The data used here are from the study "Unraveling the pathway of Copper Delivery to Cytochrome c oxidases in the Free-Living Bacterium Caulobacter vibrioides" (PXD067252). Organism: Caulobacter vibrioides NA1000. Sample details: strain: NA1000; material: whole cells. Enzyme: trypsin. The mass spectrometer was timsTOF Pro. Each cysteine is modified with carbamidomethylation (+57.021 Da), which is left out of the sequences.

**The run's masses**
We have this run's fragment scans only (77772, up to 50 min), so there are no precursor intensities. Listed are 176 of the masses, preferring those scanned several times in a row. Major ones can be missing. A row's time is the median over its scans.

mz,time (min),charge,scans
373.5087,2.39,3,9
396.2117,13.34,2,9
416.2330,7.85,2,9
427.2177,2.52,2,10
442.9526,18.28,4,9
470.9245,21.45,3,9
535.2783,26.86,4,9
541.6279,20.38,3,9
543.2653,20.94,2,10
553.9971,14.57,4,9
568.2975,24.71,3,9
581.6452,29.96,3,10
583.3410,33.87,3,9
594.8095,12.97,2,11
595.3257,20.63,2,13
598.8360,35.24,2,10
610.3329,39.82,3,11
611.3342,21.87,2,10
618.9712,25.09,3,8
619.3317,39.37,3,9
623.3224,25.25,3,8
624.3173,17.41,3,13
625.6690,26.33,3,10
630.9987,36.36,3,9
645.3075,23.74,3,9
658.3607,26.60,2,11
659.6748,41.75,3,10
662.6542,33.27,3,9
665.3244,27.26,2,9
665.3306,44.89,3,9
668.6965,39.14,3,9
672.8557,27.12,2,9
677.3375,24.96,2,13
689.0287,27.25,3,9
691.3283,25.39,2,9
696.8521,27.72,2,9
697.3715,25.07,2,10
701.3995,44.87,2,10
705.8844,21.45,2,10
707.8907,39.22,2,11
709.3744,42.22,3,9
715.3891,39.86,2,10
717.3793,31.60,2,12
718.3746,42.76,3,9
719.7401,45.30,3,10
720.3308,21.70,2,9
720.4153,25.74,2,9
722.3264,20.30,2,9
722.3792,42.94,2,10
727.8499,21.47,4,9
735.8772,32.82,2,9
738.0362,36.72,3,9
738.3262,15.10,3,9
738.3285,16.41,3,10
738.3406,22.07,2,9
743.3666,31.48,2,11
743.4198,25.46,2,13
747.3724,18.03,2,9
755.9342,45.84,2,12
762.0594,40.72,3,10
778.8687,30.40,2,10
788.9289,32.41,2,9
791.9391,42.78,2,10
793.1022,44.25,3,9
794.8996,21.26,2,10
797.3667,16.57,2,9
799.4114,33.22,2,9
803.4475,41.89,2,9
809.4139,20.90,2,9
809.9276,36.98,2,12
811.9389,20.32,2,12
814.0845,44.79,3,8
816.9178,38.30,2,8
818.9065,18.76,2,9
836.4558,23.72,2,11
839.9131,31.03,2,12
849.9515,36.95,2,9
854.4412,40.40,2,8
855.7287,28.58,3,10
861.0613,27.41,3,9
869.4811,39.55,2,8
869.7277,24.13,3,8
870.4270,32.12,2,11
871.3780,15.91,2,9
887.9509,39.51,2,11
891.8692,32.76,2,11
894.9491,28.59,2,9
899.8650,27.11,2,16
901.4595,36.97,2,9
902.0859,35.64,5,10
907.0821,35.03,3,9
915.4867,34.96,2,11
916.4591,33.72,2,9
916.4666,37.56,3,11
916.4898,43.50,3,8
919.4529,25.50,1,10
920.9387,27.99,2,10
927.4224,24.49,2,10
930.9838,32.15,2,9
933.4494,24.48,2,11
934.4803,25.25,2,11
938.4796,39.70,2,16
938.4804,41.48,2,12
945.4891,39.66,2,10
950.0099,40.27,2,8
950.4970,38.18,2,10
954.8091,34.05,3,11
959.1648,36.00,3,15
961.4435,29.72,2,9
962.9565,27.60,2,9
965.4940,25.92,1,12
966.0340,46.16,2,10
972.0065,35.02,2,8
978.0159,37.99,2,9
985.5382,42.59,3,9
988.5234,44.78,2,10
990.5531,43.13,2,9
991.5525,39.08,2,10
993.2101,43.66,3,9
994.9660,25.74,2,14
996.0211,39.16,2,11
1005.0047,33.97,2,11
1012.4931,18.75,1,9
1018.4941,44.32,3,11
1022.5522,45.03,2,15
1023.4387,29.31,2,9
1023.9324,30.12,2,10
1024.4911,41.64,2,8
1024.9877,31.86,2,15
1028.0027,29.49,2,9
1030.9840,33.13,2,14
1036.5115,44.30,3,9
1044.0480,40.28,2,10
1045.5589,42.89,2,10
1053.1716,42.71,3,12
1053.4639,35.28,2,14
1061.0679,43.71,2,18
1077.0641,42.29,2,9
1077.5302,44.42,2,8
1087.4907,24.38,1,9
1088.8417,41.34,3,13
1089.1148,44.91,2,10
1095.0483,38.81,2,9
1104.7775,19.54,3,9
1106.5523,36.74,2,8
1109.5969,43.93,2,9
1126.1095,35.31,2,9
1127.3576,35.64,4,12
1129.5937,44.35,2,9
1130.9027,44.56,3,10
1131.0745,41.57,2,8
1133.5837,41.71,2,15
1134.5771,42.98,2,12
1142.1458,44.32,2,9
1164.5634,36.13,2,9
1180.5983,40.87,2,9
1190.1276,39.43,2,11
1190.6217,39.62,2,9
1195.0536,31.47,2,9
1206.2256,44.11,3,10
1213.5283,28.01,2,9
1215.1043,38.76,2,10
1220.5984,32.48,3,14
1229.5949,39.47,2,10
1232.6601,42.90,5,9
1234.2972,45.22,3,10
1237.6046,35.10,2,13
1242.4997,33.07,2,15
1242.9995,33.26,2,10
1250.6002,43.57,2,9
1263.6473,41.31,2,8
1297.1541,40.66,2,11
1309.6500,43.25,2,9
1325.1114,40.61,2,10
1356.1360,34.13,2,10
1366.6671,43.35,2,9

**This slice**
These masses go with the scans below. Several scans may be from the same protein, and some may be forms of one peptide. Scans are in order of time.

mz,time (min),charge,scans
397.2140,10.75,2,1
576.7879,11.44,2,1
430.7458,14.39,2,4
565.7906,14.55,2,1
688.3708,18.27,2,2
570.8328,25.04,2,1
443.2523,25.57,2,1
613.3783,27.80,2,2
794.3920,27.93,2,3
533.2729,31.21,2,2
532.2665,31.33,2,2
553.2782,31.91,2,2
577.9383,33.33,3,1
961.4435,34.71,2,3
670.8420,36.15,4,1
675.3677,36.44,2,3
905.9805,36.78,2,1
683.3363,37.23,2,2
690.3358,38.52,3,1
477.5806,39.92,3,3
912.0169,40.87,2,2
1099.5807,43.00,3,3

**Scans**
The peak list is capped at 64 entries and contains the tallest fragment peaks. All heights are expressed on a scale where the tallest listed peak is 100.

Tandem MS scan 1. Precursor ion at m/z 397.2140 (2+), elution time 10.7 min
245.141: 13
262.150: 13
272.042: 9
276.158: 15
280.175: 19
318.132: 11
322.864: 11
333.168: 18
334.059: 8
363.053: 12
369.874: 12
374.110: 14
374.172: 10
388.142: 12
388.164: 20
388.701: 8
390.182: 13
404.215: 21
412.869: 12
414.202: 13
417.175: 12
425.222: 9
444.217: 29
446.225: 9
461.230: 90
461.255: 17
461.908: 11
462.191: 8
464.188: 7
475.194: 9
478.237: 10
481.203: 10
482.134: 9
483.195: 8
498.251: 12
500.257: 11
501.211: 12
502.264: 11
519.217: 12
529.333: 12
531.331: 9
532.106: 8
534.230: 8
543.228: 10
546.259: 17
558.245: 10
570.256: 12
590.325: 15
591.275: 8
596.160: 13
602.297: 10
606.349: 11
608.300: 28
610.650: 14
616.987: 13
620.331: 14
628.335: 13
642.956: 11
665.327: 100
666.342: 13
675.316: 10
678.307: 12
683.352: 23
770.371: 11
Assigned peaks: y(2) +EK = 276.158 | y(4) +AG = 404.215 | y(5) +G = 461.230 | y(6) +F = 608.300 | y(7) +G = 665.327 | y(7)^2 = 333.168 | b(5) = 461.255 | y(6)-17 = 591.275 | b(5)-17 = 444.217 | b(6)-18 = 500.257 | parent-17^2 = 388.701
ID: KGFGAGEK (firm)

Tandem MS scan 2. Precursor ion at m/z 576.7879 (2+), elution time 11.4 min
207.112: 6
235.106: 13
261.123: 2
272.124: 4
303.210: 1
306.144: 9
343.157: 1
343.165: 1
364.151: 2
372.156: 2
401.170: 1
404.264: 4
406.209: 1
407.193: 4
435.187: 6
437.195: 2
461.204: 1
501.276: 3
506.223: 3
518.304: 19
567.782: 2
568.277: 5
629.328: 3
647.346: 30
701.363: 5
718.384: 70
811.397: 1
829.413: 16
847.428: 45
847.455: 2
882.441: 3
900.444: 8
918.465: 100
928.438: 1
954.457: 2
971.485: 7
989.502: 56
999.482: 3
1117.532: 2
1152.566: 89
Assigned peaks: y(2) +KR = 303.210 | y(3) +T = 404.264 | y(4) +N = 518.304 | y(5) +E = 647.346 | y(6) +A = 718.384 | y(7) +E = 847.428 | y(8) +A = 918.465 | y(9) +A = 989.502 | b(2) +YA = 235.106 | b(3) +A = 306.144 | b(4) +E = 435.187 | b(5) +A = 506.223 | y(4)-17 = 501.276 | y(5)-18 = 629.328 | y(6)-17 = 701.363 | y(7)-18 = 829.413 | y(8)-18 = 900.444 | y(9)-18 = 971.485 | a(2) = 207.112 | a(4) = 407.193 | parent-18^2 = 567.782 | parent-17^2 = 568.277 | parent = 1152.566 | internal AAE = 272.124 | internal AEAE = 401.170
ID: YAAEAENTKR (firm)

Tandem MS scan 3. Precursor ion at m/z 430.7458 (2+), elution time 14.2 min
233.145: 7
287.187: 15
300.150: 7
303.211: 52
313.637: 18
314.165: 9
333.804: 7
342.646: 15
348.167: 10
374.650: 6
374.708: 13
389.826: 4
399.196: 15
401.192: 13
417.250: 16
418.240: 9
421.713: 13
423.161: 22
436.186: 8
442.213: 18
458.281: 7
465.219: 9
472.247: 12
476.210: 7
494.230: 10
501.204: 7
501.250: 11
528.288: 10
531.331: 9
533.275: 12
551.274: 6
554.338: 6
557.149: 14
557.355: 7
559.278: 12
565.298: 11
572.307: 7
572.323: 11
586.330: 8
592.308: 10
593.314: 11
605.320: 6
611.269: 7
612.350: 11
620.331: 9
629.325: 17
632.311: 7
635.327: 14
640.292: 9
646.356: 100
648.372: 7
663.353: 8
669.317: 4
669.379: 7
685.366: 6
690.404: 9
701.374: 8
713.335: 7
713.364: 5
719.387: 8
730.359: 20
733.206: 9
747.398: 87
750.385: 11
Assigned peaks: y(6) = 646.356 | y(7) +T = 747.398 | b(6) = 586.330 | y(6)-17 = 629.325 | y(7)-17 = 730.359
ID: LTSGQVQK (speculative)

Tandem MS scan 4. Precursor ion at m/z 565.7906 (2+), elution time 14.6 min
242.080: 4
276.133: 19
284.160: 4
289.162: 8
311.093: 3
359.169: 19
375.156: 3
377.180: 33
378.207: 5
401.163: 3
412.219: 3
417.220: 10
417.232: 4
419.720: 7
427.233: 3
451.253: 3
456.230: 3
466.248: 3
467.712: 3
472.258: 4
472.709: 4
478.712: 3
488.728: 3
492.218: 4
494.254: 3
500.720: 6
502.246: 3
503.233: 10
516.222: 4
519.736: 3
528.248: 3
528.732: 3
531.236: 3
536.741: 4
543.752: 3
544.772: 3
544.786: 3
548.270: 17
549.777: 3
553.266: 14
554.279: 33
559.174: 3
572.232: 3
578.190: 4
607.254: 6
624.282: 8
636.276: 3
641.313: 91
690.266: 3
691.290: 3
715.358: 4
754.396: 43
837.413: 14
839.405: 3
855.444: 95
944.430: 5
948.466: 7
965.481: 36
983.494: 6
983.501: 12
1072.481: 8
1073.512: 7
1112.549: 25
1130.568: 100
Assigned peaks: y(2) +NR = 289.162 | y(3) +Q = 417.220 | y(4) +H = 554.279 | y(5) +S = 641.313 | y(6) +I = 754.396 | y(7) +T = 855.444 | y(8) +Q = 983.501 | b(2) +FQ = 276.133 | b(3) +T = 377.180 | y(5)-17 = 624.282 | b(3)-18 = 359.169 | b(4)-18 = 472.258 | parent = 1130.568
ID: FQTISHQNR (firm)

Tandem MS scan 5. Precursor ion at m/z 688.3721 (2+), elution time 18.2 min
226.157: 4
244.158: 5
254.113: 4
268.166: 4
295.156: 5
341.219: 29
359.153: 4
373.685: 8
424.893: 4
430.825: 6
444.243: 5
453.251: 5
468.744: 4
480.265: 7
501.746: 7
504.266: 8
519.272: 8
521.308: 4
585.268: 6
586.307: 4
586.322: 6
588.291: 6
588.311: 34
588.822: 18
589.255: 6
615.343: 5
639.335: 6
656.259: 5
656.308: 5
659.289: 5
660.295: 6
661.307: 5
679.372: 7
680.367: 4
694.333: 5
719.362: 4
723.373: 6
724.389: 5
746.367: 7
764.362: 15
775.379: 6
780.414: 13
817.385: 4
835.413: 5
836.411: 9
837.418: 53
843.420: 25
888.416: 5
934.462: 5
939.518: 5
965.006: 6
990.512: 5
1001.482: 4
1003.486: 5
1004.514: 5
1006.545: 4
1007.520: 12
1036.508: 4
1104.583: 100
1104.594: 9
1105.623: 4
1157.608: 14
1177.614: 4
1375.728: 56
Assigned peaks: y(3) +PPK = 341.219 | y(6) +SSA = 586.322 | y(7) +H = 723.373 | y(8) +G = 780.414 | y(9) +G = 837.418 | y(10)^2 +V = 468.744 | y(11) +A = 1007.520 | y(11)^2 = 504.266 | y(12) +P = 1104.583 | y(13)^2 +A = 588.311 | y(11)-17 = 990.512 | y(13)-18 = 1157.608 | b(6)-18 = 521.308 | parent-18^2 = 679.372 | parent = 1375.728 | internal PAV = 268.166
ID: VTAPAVGGHSSAPPK (firm)

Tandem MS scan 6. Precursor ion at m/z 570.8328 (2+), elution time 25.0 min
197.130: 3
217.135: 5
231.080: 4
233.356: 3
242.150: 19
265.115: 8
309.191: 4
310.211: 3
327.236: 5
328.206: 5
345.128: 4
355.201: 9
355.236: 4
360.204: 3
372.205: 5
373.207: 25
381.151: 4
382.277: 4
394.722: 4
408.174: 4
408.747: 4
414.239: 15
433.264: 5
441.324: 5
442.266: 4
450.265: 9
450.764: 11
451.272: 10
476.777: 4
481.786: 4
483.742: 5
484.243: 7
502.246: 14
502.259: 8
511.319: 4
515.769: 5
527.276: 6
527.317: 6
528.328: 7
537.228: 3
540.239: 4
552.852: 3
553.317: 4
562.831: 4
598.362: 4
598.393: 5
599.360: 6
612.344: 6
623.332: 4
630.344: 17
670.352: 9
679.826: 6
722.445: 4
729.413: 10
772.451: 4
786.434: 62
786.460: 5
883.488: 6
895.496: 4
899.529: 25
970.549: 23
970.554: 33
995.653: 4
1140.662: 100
Assigned peaks: y(3) +PEK = 373.207 | y(4) +E = 502.246 | y(5) +K = 630.344 | y(6) +V = 729.413 | y(7) +G = 786.434 | y(8) +L = 899.529 | y(8)^2 = 450.265 | y(9) +A = 970.554 | b(3) +GLA = 242.150 | b(4) +L = 355.236 | b(6) +GV = 511.319 | b(9)^2 +KEP = 433.264 | y(3)-18 = 355.201 | y(4)-18 = 484.243 | y(5)-18 = 612.344 | y(9)-18^2 = 476.777 | a(4) = 327.236 | parent = 1140.662
ID: GLALGVKEPEK (firm)

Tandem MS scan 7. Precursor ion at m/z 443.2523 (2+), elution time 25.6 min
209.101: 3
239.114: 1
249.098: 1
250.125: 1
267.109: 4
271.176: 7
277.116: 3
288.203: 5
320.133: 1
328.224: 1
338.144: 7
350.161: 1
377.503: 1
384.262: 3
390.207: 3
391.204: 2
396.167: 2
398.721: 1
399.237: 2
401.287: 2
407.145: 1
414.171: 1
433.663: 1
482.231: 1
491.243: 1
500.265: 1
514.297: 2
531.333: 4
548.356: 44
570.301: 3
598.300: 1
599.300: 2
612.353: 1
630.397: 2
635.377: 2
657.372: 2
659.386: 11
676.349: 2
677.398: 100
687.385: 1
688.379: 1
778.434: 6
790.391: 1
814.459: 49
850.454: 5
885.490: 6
Assigned peaks: y(2) +LR = 288.203 | y(3) +I = 401.287 | y(4) +F = 548.356 | y(5) +E = 677.398 | y(6) +H = 814.459 | b(2) +AH = 209.101 | b(3) +E = 338.144 | b(5) +FI = 598.300 | y(2)-17 = 271.176 | y(3)-17 = 384.262 | y(4)-17 = 531.333 | y(5)-18 = 659.386 | b(3)-18 = 320.133 | a(5) = 570.301 | parent = 885.490 | internal HE-28 = 239.114 | internal HE-18 = 249.098 | internal HE = 267.109 | internal EF = 277.116
ID: AHEFILR (firm)

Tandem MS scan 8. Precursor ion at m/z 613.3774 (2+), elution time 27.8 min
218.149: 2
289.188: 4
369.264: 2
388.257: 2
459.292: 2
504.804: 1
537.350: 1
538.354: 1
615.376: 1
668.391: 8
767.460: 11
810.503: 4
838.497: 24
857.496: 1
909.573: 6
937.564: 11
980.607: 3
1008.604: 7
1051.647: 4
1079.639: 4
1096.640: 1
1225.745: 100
Assigned peaks: y(2) +AK = 218.149 | y(3) +A = 289.188 | y(4) +V = 388.257 | y(5) +A = 459.292 | y(9) = 857.496 | b(3) +LVR = 369.264 | b(5) +PA = 537.350 | b(6) +M = 668.391 | b(7) +V = 767.460 | b(8) +A = 838.497 | b(9) +V = 937.564 | b(10) +A = 1008.604 | b(10)^2 = 504.804 | b(11) +A = 1079.639 | a(8) = 810.503 | a(9) = 909.573 | a(10) = 980.607 | a(11) = 1051.647 | parent = 1225.745
ID: LVRPAMVAVAAK (firm)

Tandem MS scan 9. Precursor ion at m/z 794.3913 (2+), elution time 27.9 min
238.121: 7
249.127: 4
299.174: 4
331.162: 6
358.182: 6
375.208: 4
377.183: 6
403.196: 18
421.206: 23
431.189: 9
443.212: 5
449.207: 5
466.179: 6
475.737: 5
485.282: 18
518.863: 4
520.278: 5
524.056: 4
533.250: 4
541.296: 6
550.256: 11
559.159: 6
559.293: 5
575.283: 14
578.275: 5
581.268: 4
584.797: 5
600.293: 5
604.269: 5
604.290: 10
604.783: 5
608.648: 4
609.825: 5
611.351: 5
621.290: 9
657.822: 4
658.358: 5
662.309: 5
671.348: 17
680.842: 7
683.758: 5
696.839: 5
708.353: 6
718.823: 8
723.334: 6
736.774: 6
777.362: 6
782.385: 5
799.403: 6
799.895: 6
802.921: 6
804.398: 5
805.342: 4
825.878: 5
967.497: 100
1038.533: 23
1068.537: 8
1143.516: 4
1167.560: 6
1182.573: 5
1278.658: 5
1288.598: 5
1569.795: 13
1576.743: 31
Assigned peaks: y(5) = 485.282 | y(7) +AD = 671.348 | y(8) +Q = 799.403 | y(10) +PA = 967.497 | y(11) +A = 1038.533 | y(12) +E = 1167.560 | y(13)^2 +F = 657.822 | y(14)^2 +T = 708.353 | b(4) = 421.206 | b(5) +E = 550.256 | b(6) +A = 621.290 | y(8)-17 = 782.385 | y(10)-17^2 = 475.737 | y(12)-18^2 = 575.283 | b(4)-18 = 403.196 | internal ATFE = 449.207
ID: TATFEAPAQADPAAAR (firm)

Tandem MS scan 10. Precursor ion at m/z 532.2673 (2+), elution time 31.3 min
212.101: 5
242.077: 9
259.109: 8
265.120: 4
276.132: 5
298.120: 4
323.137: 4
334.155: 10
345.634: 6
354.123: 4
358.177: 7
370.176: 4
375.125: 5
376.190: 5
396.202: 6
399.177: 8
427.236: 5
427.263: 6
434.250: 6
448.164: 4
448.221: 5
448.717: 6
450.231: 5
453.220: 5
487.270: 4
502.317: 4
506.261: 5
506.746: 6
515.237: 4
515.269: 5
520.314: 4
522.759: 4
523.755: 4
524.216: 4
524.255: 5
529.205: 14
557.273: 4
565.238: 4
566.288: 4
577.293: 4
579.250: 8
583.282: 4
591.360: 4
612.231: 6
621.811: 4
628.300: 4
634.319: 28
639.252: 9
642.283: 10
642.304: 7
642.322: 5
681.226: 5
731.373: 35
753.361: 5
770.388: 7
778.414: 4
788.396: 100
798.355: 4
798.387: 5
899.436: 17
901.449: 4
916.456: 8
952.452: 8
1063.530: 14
Assigned peaks: y(4) = 506.261 | y(5) +A = 577.293 | y(6) +G = 634.319 | y(7) +P = 731.373 | y(8) +G = 788.396 | y(9) +Q = 916.456 | b(2) +FQ = 276.132 | y(8)-18 = 770.388 | y(9)-17 = 899.436 | b(2)-17 = 259.109 | parent-17^2 = 523.755 | internal GPG = 212.101 | parent-17^2 isotope = 524.255
ID: FQGPGADMLK (firm)

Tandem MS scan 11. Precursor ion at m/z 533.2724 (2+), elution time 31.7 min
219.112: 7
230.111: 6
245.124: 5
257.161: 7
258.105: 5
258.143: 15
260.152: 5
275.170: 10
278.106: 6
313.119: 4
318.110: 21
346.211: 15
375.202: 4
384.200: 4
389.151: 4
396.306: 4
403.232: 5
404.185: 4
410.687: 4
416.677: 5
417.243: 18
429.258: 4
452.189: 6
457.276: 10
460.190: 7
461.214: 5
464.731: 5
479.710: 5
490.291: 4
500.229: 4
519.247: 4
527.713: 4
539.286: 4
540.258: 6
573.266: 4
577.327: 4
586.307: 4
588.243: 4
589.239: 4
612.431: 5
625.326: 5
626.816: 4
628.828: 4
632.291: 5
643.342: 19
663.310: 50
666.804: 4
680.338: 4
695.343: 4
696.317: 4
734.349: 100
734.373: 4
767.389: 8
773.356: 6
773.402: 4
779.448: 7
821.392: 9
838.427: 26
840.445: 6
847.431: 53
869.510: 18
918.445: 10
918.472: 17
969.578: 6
Assigned peaks: y(2) +QK = 275.170 | y(3) +A = 346.211 | y(4) +A = 417.243 | y(6) +MD = 663.310 | y(7) +A = 734.349 | y(8) +I = 847.431 | y(9) +A = 918.472 | b(2) +FA = 219.112 | b(4) +IA = 403.232 | y(2)-18 = 257.161 | y(2)-17 = 258.143 | b(8)-18 = 773.356 | internal AMD = 318.110 | internal AMDA = 389.151
ID: FAIAMDAAQK (firm)

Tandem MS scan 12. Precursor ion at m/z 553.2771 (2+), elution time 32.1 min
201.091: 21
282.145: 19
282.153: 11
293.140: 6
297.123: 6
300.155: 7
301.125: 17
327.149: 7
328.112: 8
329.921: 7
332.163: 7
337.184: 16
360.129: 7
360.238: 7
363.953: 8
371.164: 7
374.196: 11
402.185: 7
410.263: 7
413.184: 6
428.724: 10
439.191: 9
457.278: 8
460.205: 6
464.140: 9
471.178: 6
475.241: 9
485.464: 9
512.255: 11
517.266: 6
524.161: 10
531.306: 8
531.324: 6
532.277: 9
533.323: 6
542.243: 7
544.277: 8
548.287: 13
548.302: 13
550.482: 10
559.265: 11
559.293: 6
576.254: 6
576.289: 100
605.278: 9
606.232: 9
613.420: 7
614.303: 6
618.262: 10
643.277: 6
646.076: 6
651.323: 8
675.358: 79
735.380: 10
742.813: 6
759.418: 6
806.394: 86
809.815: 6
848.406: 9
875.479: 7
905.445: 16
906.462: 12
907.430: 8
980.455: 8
Assigned peaks: y(3) +WNR = 475.241 | y(4) +T = 576.289 | y(5) +V = 675.358 | y(6) +M = 806.394 | b(3) +EAV = 300.155 | y(4)-17 = 559.265 | b(3)-18 = 282.145 | b(4)-18 = 413.184 | b(5)-18 = 512.255 | parent-18^2 = 544.277 | internal MVT = 332.163
ID: EAVMVTWNR (firm)

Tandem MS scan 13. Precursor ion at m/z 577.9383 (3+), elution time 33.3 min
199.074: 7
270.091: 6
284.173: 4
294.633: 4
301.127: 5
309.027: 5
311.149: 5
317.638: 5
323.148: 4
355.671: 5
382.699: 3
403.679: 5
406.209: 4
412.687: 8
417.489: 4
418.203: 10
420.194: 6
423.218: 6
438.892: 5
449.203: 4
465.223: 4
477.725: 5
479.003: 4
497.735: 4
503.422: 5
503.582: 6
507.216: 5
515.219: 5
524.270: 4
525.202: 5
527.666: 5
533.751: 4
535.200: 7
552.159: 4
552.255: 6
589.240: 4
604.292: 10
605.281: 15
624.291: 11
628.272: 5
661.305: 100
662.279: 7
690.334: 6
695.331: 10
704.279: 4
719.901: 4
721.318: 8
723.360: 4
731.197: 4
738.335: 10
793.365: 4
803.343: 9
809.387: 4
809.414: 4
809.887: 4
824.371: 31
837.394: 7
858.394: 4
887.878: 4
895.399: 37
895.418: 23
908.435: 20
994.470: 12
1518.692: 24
Assigned peaks: y(3) +NER = 418.203 | y(4) +W = 604.292 | y(5) +G = 661.305 | y(6) +Y = 824.371 | y(6)^2 = 412.687 | y(7) +A = 895.399 | y(8) +V = 994.470 | y(8)^2 = 497.735 | y(13) = 1518.692 | y(14)^2 +V = 809.387 | b(5) = 465.223 | b(6) +S = 552.255 | b(7) +W = 738.335 | b(8) +V = 837.394 | b(9) +A = 908.435 | y(6)-18^2 = 403.679 | b(7)-17 = 721.318 | internal WN = 301.127 | y(14)^2 isotope = 809.887
ID: NVGGHSWVAYGWNER (firm)

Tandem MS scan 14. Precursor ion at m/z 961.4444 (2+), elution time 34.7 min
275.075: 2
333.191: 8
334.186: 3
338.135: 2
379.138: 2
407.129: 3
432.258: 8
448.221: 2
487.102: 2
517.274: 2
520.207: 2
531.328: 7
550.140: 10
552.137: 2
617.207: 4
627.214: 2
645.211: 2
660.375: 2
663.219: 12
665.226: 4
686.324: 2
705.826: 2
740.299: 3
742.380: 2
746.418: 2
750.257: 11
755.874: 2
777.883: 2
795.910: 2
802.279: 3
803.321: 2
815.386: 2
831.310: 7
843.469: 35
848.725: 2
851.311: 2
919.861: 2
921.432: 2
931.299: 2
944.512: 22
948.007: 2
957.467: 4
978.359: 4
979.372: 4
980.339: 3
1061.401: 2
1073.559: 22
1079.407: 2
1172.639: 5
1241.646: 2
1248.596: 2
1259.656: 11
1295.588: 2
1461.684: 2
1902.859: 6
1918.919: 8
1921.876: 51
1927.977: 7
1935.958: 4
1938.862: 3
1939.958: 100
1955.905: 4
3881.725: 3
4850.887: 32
Assigned peaks: y(3) +TGR = 333.191 | y(4) +V = 432.258 | y(5) +V = 531.328 | y(7) +SQ = 746.418 | y(8) +P = 843.469 | y(9) +T = 944.512 | y(10) +E = 1073.559 | y(11) +V = 1172.639 | y(12) +S = 1259.656 | b(5) = 550.140 | b(6) +L = 663.219 | b(7) +S = 750.257 | b(9) +VE = 978.359 | b(10) +T = 1079.407 | y(12)-18 = 1241.646 | y(16)-17^2 = 815.386 | b(6)-18 = 645.211 | b(8)-18 = 831.310 | b(10)-18 = 1061.401 | parent = 1921.876
ID: DCGGCLSVETPSQVVTGR (firm)

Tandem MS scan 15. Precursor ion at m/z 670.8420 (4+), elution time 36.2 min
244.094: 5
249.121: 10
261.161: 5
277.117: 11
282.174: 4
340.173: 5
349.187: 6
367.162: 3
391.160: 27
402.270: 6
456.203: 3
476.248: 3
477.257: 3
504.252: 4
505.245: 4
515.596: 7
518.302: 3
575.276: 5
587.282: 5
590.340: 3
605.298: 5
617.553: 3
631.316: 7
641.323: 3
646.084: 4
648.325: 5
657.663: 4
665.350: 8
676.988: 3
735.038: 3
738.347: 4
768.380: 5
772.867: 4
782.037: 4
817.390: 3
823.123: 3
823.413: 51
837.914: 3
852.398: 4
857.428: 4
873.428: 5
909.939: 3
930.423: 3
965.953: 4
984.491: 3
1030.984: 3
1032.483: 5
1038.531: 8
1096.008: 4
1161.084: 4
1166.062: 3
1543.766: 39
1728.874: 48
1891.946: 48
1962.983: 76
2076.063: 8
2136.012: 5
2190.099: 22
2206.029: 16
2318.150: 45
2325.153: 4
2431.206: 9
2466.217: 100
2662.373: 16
Assigned peaks: y(4) = 402.270 | y(14) = 1543.766 | y(16) +GK = 1728.874 | y(17) +Y = 1891.946 | y(17)^3 = 631.316 | y(18) +A = 1962.983 | y(19) +I = 2076.063 | y(19)^2 = 1038.531 | y(20) +N = 2190.099 | y(22) +FE = 2466.217 | b(5) = 605.298 | y(8)-17 = 857.428 | b(5)-18 = 587.282 | internal EN = 244.094 | internal LF = 261.161 | internal FE = 277.117 | internal YGK = 349.187 | internal FEN = 391.160
ID: TLFENIAYGKPDATREEVEDAAIK (good)

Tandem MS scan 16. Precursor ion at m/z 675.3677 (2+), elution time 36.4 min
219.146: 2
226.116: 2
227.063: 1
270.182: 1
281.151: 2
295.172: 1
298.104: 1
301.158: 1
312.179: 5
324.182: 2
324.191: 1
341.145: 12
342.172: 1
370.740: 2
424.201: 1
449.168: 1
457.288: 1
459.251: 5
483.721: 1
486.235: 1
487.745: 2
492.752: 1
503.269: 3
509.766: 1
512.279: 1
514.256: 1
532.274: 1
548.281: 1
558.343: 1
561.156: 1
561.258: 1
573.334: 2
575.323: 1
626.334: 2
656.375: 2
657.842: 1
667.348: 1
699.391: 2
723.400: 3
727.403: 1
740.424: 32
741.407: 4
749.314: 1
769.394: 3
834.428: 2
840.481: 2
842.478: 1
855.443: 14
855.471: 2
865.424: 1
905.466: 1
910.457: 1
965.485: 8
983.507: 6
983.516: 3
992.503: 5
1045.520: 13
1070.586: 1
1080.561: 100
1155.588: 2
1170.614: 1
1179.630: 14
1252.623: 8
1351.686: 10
Assigned peaks: y(2) +HR = 312.179 | y(3) +F = 459.251 | y(6) +PAL = 740.424 | y(7) +D = 855.443 | y(8) +Q = 983.507 | y(9) +P = 1080.561 | y(10) +V = 1179.630 | b(3) +AVV = 270.182 | y(5)-17 = 626.334 | y(6)-17 = 723.400 | y(8)-18 = 965.485 | y(9)-17^2 = 532.274 | internal PQD = 341.145
ID: AVVPQDPALFHR (firm)

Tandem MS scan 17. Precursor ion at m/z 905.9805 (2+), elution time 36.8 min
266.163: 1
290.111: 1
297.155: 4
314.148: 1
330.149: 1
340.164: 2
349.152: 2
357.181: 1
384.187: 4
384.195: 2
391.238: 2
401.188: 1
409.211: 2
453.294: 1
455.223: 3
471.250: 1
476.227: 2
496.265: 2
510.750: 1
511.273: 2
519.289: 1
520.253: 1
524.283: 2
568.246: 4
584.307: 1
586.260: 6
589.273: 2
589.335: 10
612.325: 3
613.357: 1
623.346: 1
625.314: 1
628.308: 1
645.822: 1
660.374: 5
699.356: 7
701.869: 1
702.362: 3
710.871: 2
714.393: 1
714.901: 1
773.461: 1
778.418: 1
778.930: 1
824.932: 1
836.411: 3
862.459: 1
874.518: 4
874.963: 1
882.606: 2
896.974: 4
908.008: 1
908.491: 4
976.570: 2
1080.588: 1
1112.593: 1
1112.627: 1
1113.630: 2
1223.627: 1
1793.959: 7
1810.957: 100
Assigned peaks: y(3) +MLK = 391.238 | y(5) +PT = 589.335 | y(6) +A = 660.374 | y(7) +I = 773.461 | y(8) +T = 874.518 | y(10) +HT = 1112.627 | y(11)^2 +L = 613.357 | y(13)^2 +AM = 714.393 | y(15)^2 +GA = 778.418 | y(17)^2 +PA = 862.459 | b(5) = 384.187 | b(6) +A = 455.223 | b(7) +M = 586.260 | b(8) +L = 699.356 | b(9) +H = 836.411 | b(15)^2 = 710.871 | b(7)-18 = 568.246 | b(11)-18^2 = 510.750 | b(15)-18^2 = 701.869 | parent-18^2 = 896.974 | parent = 1810.957 | internal PAGA = 297.155 | internal PTM = 330.149 | internal HTT = 340.164 | internal APTM = 401.188 | y(13)^2 isotope = 714.901 | y(10) isotope = 1113.630
ID: SPAGAAMLHTTIAPTMLK (firm)

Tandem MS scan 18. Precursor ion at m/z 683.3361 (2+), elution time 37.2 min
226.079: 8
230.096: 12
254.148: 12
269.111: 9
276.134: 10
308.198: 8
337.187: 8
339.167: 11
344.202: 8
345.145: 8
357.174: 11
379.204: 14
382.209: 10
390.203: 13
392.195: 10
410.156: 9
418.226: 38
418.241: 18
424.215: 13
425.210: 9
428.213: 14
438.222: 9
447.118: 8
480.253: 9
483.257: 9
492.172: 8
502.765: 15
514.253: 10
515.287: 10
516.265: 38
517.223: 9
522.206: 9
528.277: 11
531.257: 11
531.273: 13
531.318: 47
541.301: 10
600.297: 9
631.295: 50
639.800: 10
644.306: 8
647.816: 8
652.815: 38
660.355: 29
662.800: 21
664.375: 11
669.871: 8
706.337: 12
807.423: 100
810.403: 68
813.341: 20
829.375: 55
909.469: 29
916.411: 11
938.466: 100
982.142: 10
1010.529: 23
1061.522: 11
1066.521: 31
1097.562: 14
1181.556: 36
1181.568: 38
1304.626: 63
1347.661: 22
Assigned peaks: y(4) = 418.226 | y(5) +I = 531.318 | y(6) +E = 660.355 | y(7) +F = 807.423 | y(8) +M = 938.466 | y(10) +GA = 1066.521 | y(11) +D = 1181.556 | b(4) = 357.174 | b(5) +A = 428.213 | b(4)-18 = 339.167 | internal FEI = 390.203
ID: LADGAMFEIEAAK (firm)

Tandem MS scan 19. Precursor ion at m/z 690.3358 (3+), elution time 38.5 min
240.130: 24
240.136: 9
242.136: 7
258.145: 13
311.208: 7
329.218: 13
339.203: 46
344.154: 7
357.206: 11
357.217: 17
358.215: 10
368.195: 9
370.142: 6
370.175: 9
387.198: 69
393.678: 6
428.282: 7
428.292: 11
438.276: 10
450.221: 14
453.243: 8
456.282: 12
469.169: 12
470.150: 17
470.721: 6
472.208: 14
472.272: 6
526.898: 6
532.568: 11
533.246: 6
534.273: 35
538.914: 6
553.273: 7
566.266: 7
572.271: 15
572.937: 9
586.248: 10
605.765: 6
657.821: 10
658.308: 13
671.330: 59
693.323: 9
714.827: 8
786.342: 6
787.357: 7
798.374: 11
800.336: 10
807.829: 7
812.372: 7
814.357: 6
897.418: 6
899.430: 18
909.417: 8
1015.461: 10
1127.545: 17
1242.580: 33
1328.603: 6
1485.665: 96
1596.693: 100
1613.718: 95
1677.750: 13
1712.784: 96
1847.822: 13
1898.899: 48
Assigned peaks: y(3) +PDR = 387.198 | y(4) +F = 534.273 | y(5) +H = 671.330 | y(6) +D = 786.342 | y(6)^2 = 393.678 | y(7) +L = 899.430 | y(7)^2 = 450.221 | y(9) +LD = 1127.545 | y(10) +D = 1242.580 | y(12)^2 +DA = 714.827 | y(13) +G = 1485.665 | y(14) +Q = 1613.718 | y(15) +V = 1712.784 | y(17) +SV = 1898.899 | b(3) +GLS = 258.145 | b(4) +V = 357.217 | b(5) +V = 456.282 | y(3)-17 = 370.175 | y(14)-17 = 1596.693 | y(14)-18^2 = 798.374 | y(16)-18^2 = 897.418 | b(3)-18 = 240.136 | b(4)-18 = 339.203 | b(5)-18 = 438.276 | a(4) = 329.218
ID: GLSVVQGDADLDLDHFPDR (firm)

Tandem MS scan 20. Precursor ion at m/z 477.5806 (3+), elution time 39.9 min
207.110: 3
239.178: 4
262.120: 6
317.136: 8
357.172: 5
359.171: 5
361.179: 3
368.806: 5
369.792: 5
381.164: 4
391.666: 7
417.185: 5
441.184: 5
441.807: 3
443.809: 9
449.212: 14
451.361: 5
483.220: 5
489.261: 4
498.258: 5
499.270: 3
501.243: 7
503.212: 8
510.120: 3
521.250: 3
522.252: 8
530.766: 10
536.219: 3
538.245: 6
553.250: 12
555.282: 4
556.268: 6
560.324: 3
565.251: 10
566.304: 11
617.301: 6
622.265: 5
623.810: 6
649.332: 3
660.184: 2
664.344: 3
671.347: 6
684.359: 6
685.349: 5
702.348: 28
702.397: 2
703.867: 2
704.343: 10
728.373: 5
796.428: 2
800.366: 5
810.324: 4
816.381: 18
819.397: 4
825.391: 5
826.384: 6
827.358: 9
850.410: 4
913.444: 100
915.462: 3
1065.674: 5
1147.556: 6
Assigned peaks: y(3) +HWR = 498.258 | y(4) +G = 555.282 | y(5) +F = 702.348 | y(6) +N = 816.381 | y(7) +P = 913.444 | y(8)^2 +F = 530.766 | y(9) +S = 1147.556 | y(10)^2 +V = 623.810 | y(4)-17 = 538.245 | y(8)-17^2 = 522.252 | y(11)-18^2 = 671.347 | b(9)-18 = 915.462 | internal NF = 262.120 | internal FPN = 359.171 | internal PNFGH = 553.250
ID: AIVSFPNFGHWR (firm)

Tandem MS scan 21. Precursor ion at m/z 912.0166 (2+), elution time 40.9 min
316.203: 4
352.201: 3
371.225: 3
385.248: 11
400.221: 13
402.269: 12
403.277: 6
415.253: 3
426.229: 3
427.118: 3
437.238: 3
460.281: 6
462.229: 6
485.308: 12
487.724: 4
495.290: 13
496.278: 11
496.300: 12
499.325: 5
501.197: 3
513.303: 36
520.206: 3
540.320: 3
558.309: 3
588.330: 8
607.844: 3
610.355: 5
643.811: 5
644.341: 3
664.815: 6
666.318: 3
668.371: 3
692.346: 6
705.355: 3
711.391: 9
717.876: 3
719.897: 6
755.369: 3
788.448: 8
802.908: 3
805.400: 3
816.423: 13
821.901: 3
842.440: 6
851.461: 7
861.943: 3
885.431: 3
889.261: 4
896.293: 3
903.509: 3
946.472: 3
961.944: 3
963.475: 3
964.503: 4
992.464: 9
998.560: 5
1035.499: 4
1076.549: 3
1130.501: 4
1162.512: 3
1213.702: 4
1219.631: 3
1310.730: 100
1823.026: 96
Assigned peaks: y(4) = 460.281 | y(5) +Q = 588.330 | y(7) +SI = 788.448 | y(12) = 1310.730 | y(13)^2 +Q = 719.897 | b(4) = 385.248 | b(5) +Q = 513.303 | b(6) +P = 610.355 | y(3)-18 = 371.225 | y(13)-17^2 = 711.391 | b(5)-18 = 495.290 | b(5)-17 = 496.278 | a(5) = 485.308 | parent-17^2 = 903.509 | parent = 1823.026 | internal GITQ = 400.221
ID: LGITQPPLSQSIQALEK (good)

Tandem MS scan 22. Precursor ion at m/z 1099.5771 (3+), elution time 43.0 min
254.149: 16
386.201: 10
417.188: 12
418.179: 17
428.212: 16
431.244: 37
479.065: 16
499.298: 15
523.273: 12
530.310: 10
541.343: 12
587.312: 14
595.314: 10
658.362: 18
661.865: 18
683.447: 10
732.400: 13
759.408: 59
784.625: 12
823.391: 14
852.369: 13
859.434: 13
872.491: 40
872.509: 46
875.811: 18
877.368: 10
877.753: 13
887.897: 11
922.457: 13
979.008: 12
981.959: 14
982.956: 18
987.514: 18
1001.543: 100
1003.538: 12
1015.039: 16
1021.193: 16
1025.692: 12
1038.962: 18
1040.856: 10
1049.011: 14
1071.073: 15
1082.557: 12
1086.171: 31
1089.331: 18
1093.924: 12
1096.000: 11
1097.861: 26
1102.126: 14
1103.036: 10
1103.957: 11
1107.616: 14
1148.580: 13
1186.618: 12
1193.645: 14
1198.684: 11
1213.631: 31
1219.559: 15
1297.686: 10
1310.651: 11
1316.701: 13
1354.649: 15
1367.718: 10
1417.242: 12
Assigned peaks: y(3) +QQR = 431.244 | y(4) +V = 530.310 | y(5) +Q = 658.362 | y(6) +T = 759.408 | y(7) +L = 872.491 | y(8) +E = 1001.543 | y(10) +NA = 1186.618 | y(16)^2 = 922.457 | y(17)^2 +L = 979.008 | y(19)^2 +IA = 1071.073 | b(4) = 386.201 | b(6)-18 = 595.314 | internal NAEL = 428.212
ID: ALNSINTNSGALIALQNLNSTNAELTQVQQR (good)

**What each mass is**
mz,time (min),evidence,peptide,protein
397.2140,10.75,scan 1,KGFGAGEK,Outer membrane protein (A0A0H3CFM0)
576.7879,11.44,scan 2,YAAEAENTKR,grpE
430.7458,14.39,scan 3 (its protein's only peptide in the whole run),LTSGQVQK (only a guess),"Uncharacterized protein (A0A0H3C5X6), if the peptide is right (rests on one peptide)"
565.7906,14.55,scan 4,FQTISHQNR,Carboxypeptidase S (A0A0H3C6J6)
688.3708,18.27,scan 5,VTAPAVGGHSSAPPK,Carboxypeptidase S (A0A0H3C6J6)
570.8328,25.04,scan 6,GLALGVKEPEK,PilF-related tetratricopeptide repeat protein (A0A0H3C9T5)
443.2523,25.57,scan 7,AHEFILR,"Multidrug resistance ABC transporter, ATP-binding and permease components (A0A0H3CF72)"
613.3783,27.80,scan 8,LVRPAMVAVAAK,grpE
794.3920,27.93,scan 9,TATFEAPAQADPAAAR,Carboxypeptidase S (A0A0H3C6J6)
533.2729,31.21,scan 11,FAIAMDAAQK,Outer membrane protein (A0A0H3CFM0)
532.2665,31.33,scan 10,FQGPGADMLK,Carboxypeptidase S (A0A0H3C6J6)
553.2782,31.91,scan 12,EAVMVTWNR,"Multidrug resistance ABC transporter, ATP-binding and permease components (A0A0H3CF72)"
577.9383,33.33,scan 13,NVGGHSWVAYGWNER,Uncharacterized protein (A0A0H3CBH3)
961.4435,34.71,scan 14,DCGGCLSVETPSQVVTGR,M28 Zn-Peptidase (A0A0H3C4Z2)
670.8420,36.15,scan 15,TLFENIAYGKPDATREEVEDAAIK,"Multidrug resistance ABC transporter, ATP-binding and permease components (A0A0H3CF72)"
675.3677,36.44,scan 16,AVVPQDPALFHR,"Multidrug resistance ABC transporter, ATP-binding and permease components (A0A0H3CF72)"
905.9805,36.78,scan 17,SPAGAAMLHTTIAPTMLK,Carboxypeptidase S (A0A0H3C6J6)
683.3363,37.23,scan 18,LADGAMFEIEAAK,Outer membrane protein (A0A0H3CFM0)
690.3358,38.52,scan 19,GLSVVQGDADLDLDHFPDR,Methyltransferase (A0A0H3C502)
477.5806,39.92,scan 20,AIVSFPNFGHWR,Methyltransferase (A0A0H3C502)
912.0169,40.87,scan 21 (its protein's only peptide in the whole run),LGITQPPLSQSIQALEK,ilvR (rests on one peptide)
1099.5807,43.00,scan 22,ALNSINTNSGALIALQNLNSTNAELTQVQQR,fljM (or a close relative)

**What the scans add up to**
- Scans 1, 11 and 18: 3 peptides of Outer membrane protein (CCNA_03678, A0A0H3CFM0). These scans cover residues 64-76, 90-99 and 195-202 of its 208 residues.
- Scans 2 and 8: 2 peptides of Protein GrpE (grpE, B8GXP4). These scans cover residues 39-48 and 161-172 of its 208 residues.
- Scans 4, 5, 9, 10 and 17: 5 peptides of Carboxypeptidase S (CCNA_00773, A0A0H3C6J6). These scans cover residues 26-41, 63-71, 252-266, 290-299 and 330-347 of its 492 residues.
- Scans 7, 12, 15 and 16: 4 peptides of Multidrug resistance ABC transporter, ATP-binding and permease components (CCNA_03533, A0A0H3CF72). These scans cover residues 252-260, 435-470 and 473-479 of its 597 residues.
- Scans 19 and 20: 2 peptides of Methyltransferase (CCNA_00558, A0A0H3C502). These scans cover residues 61-79 and 110-121 of its 221 residues.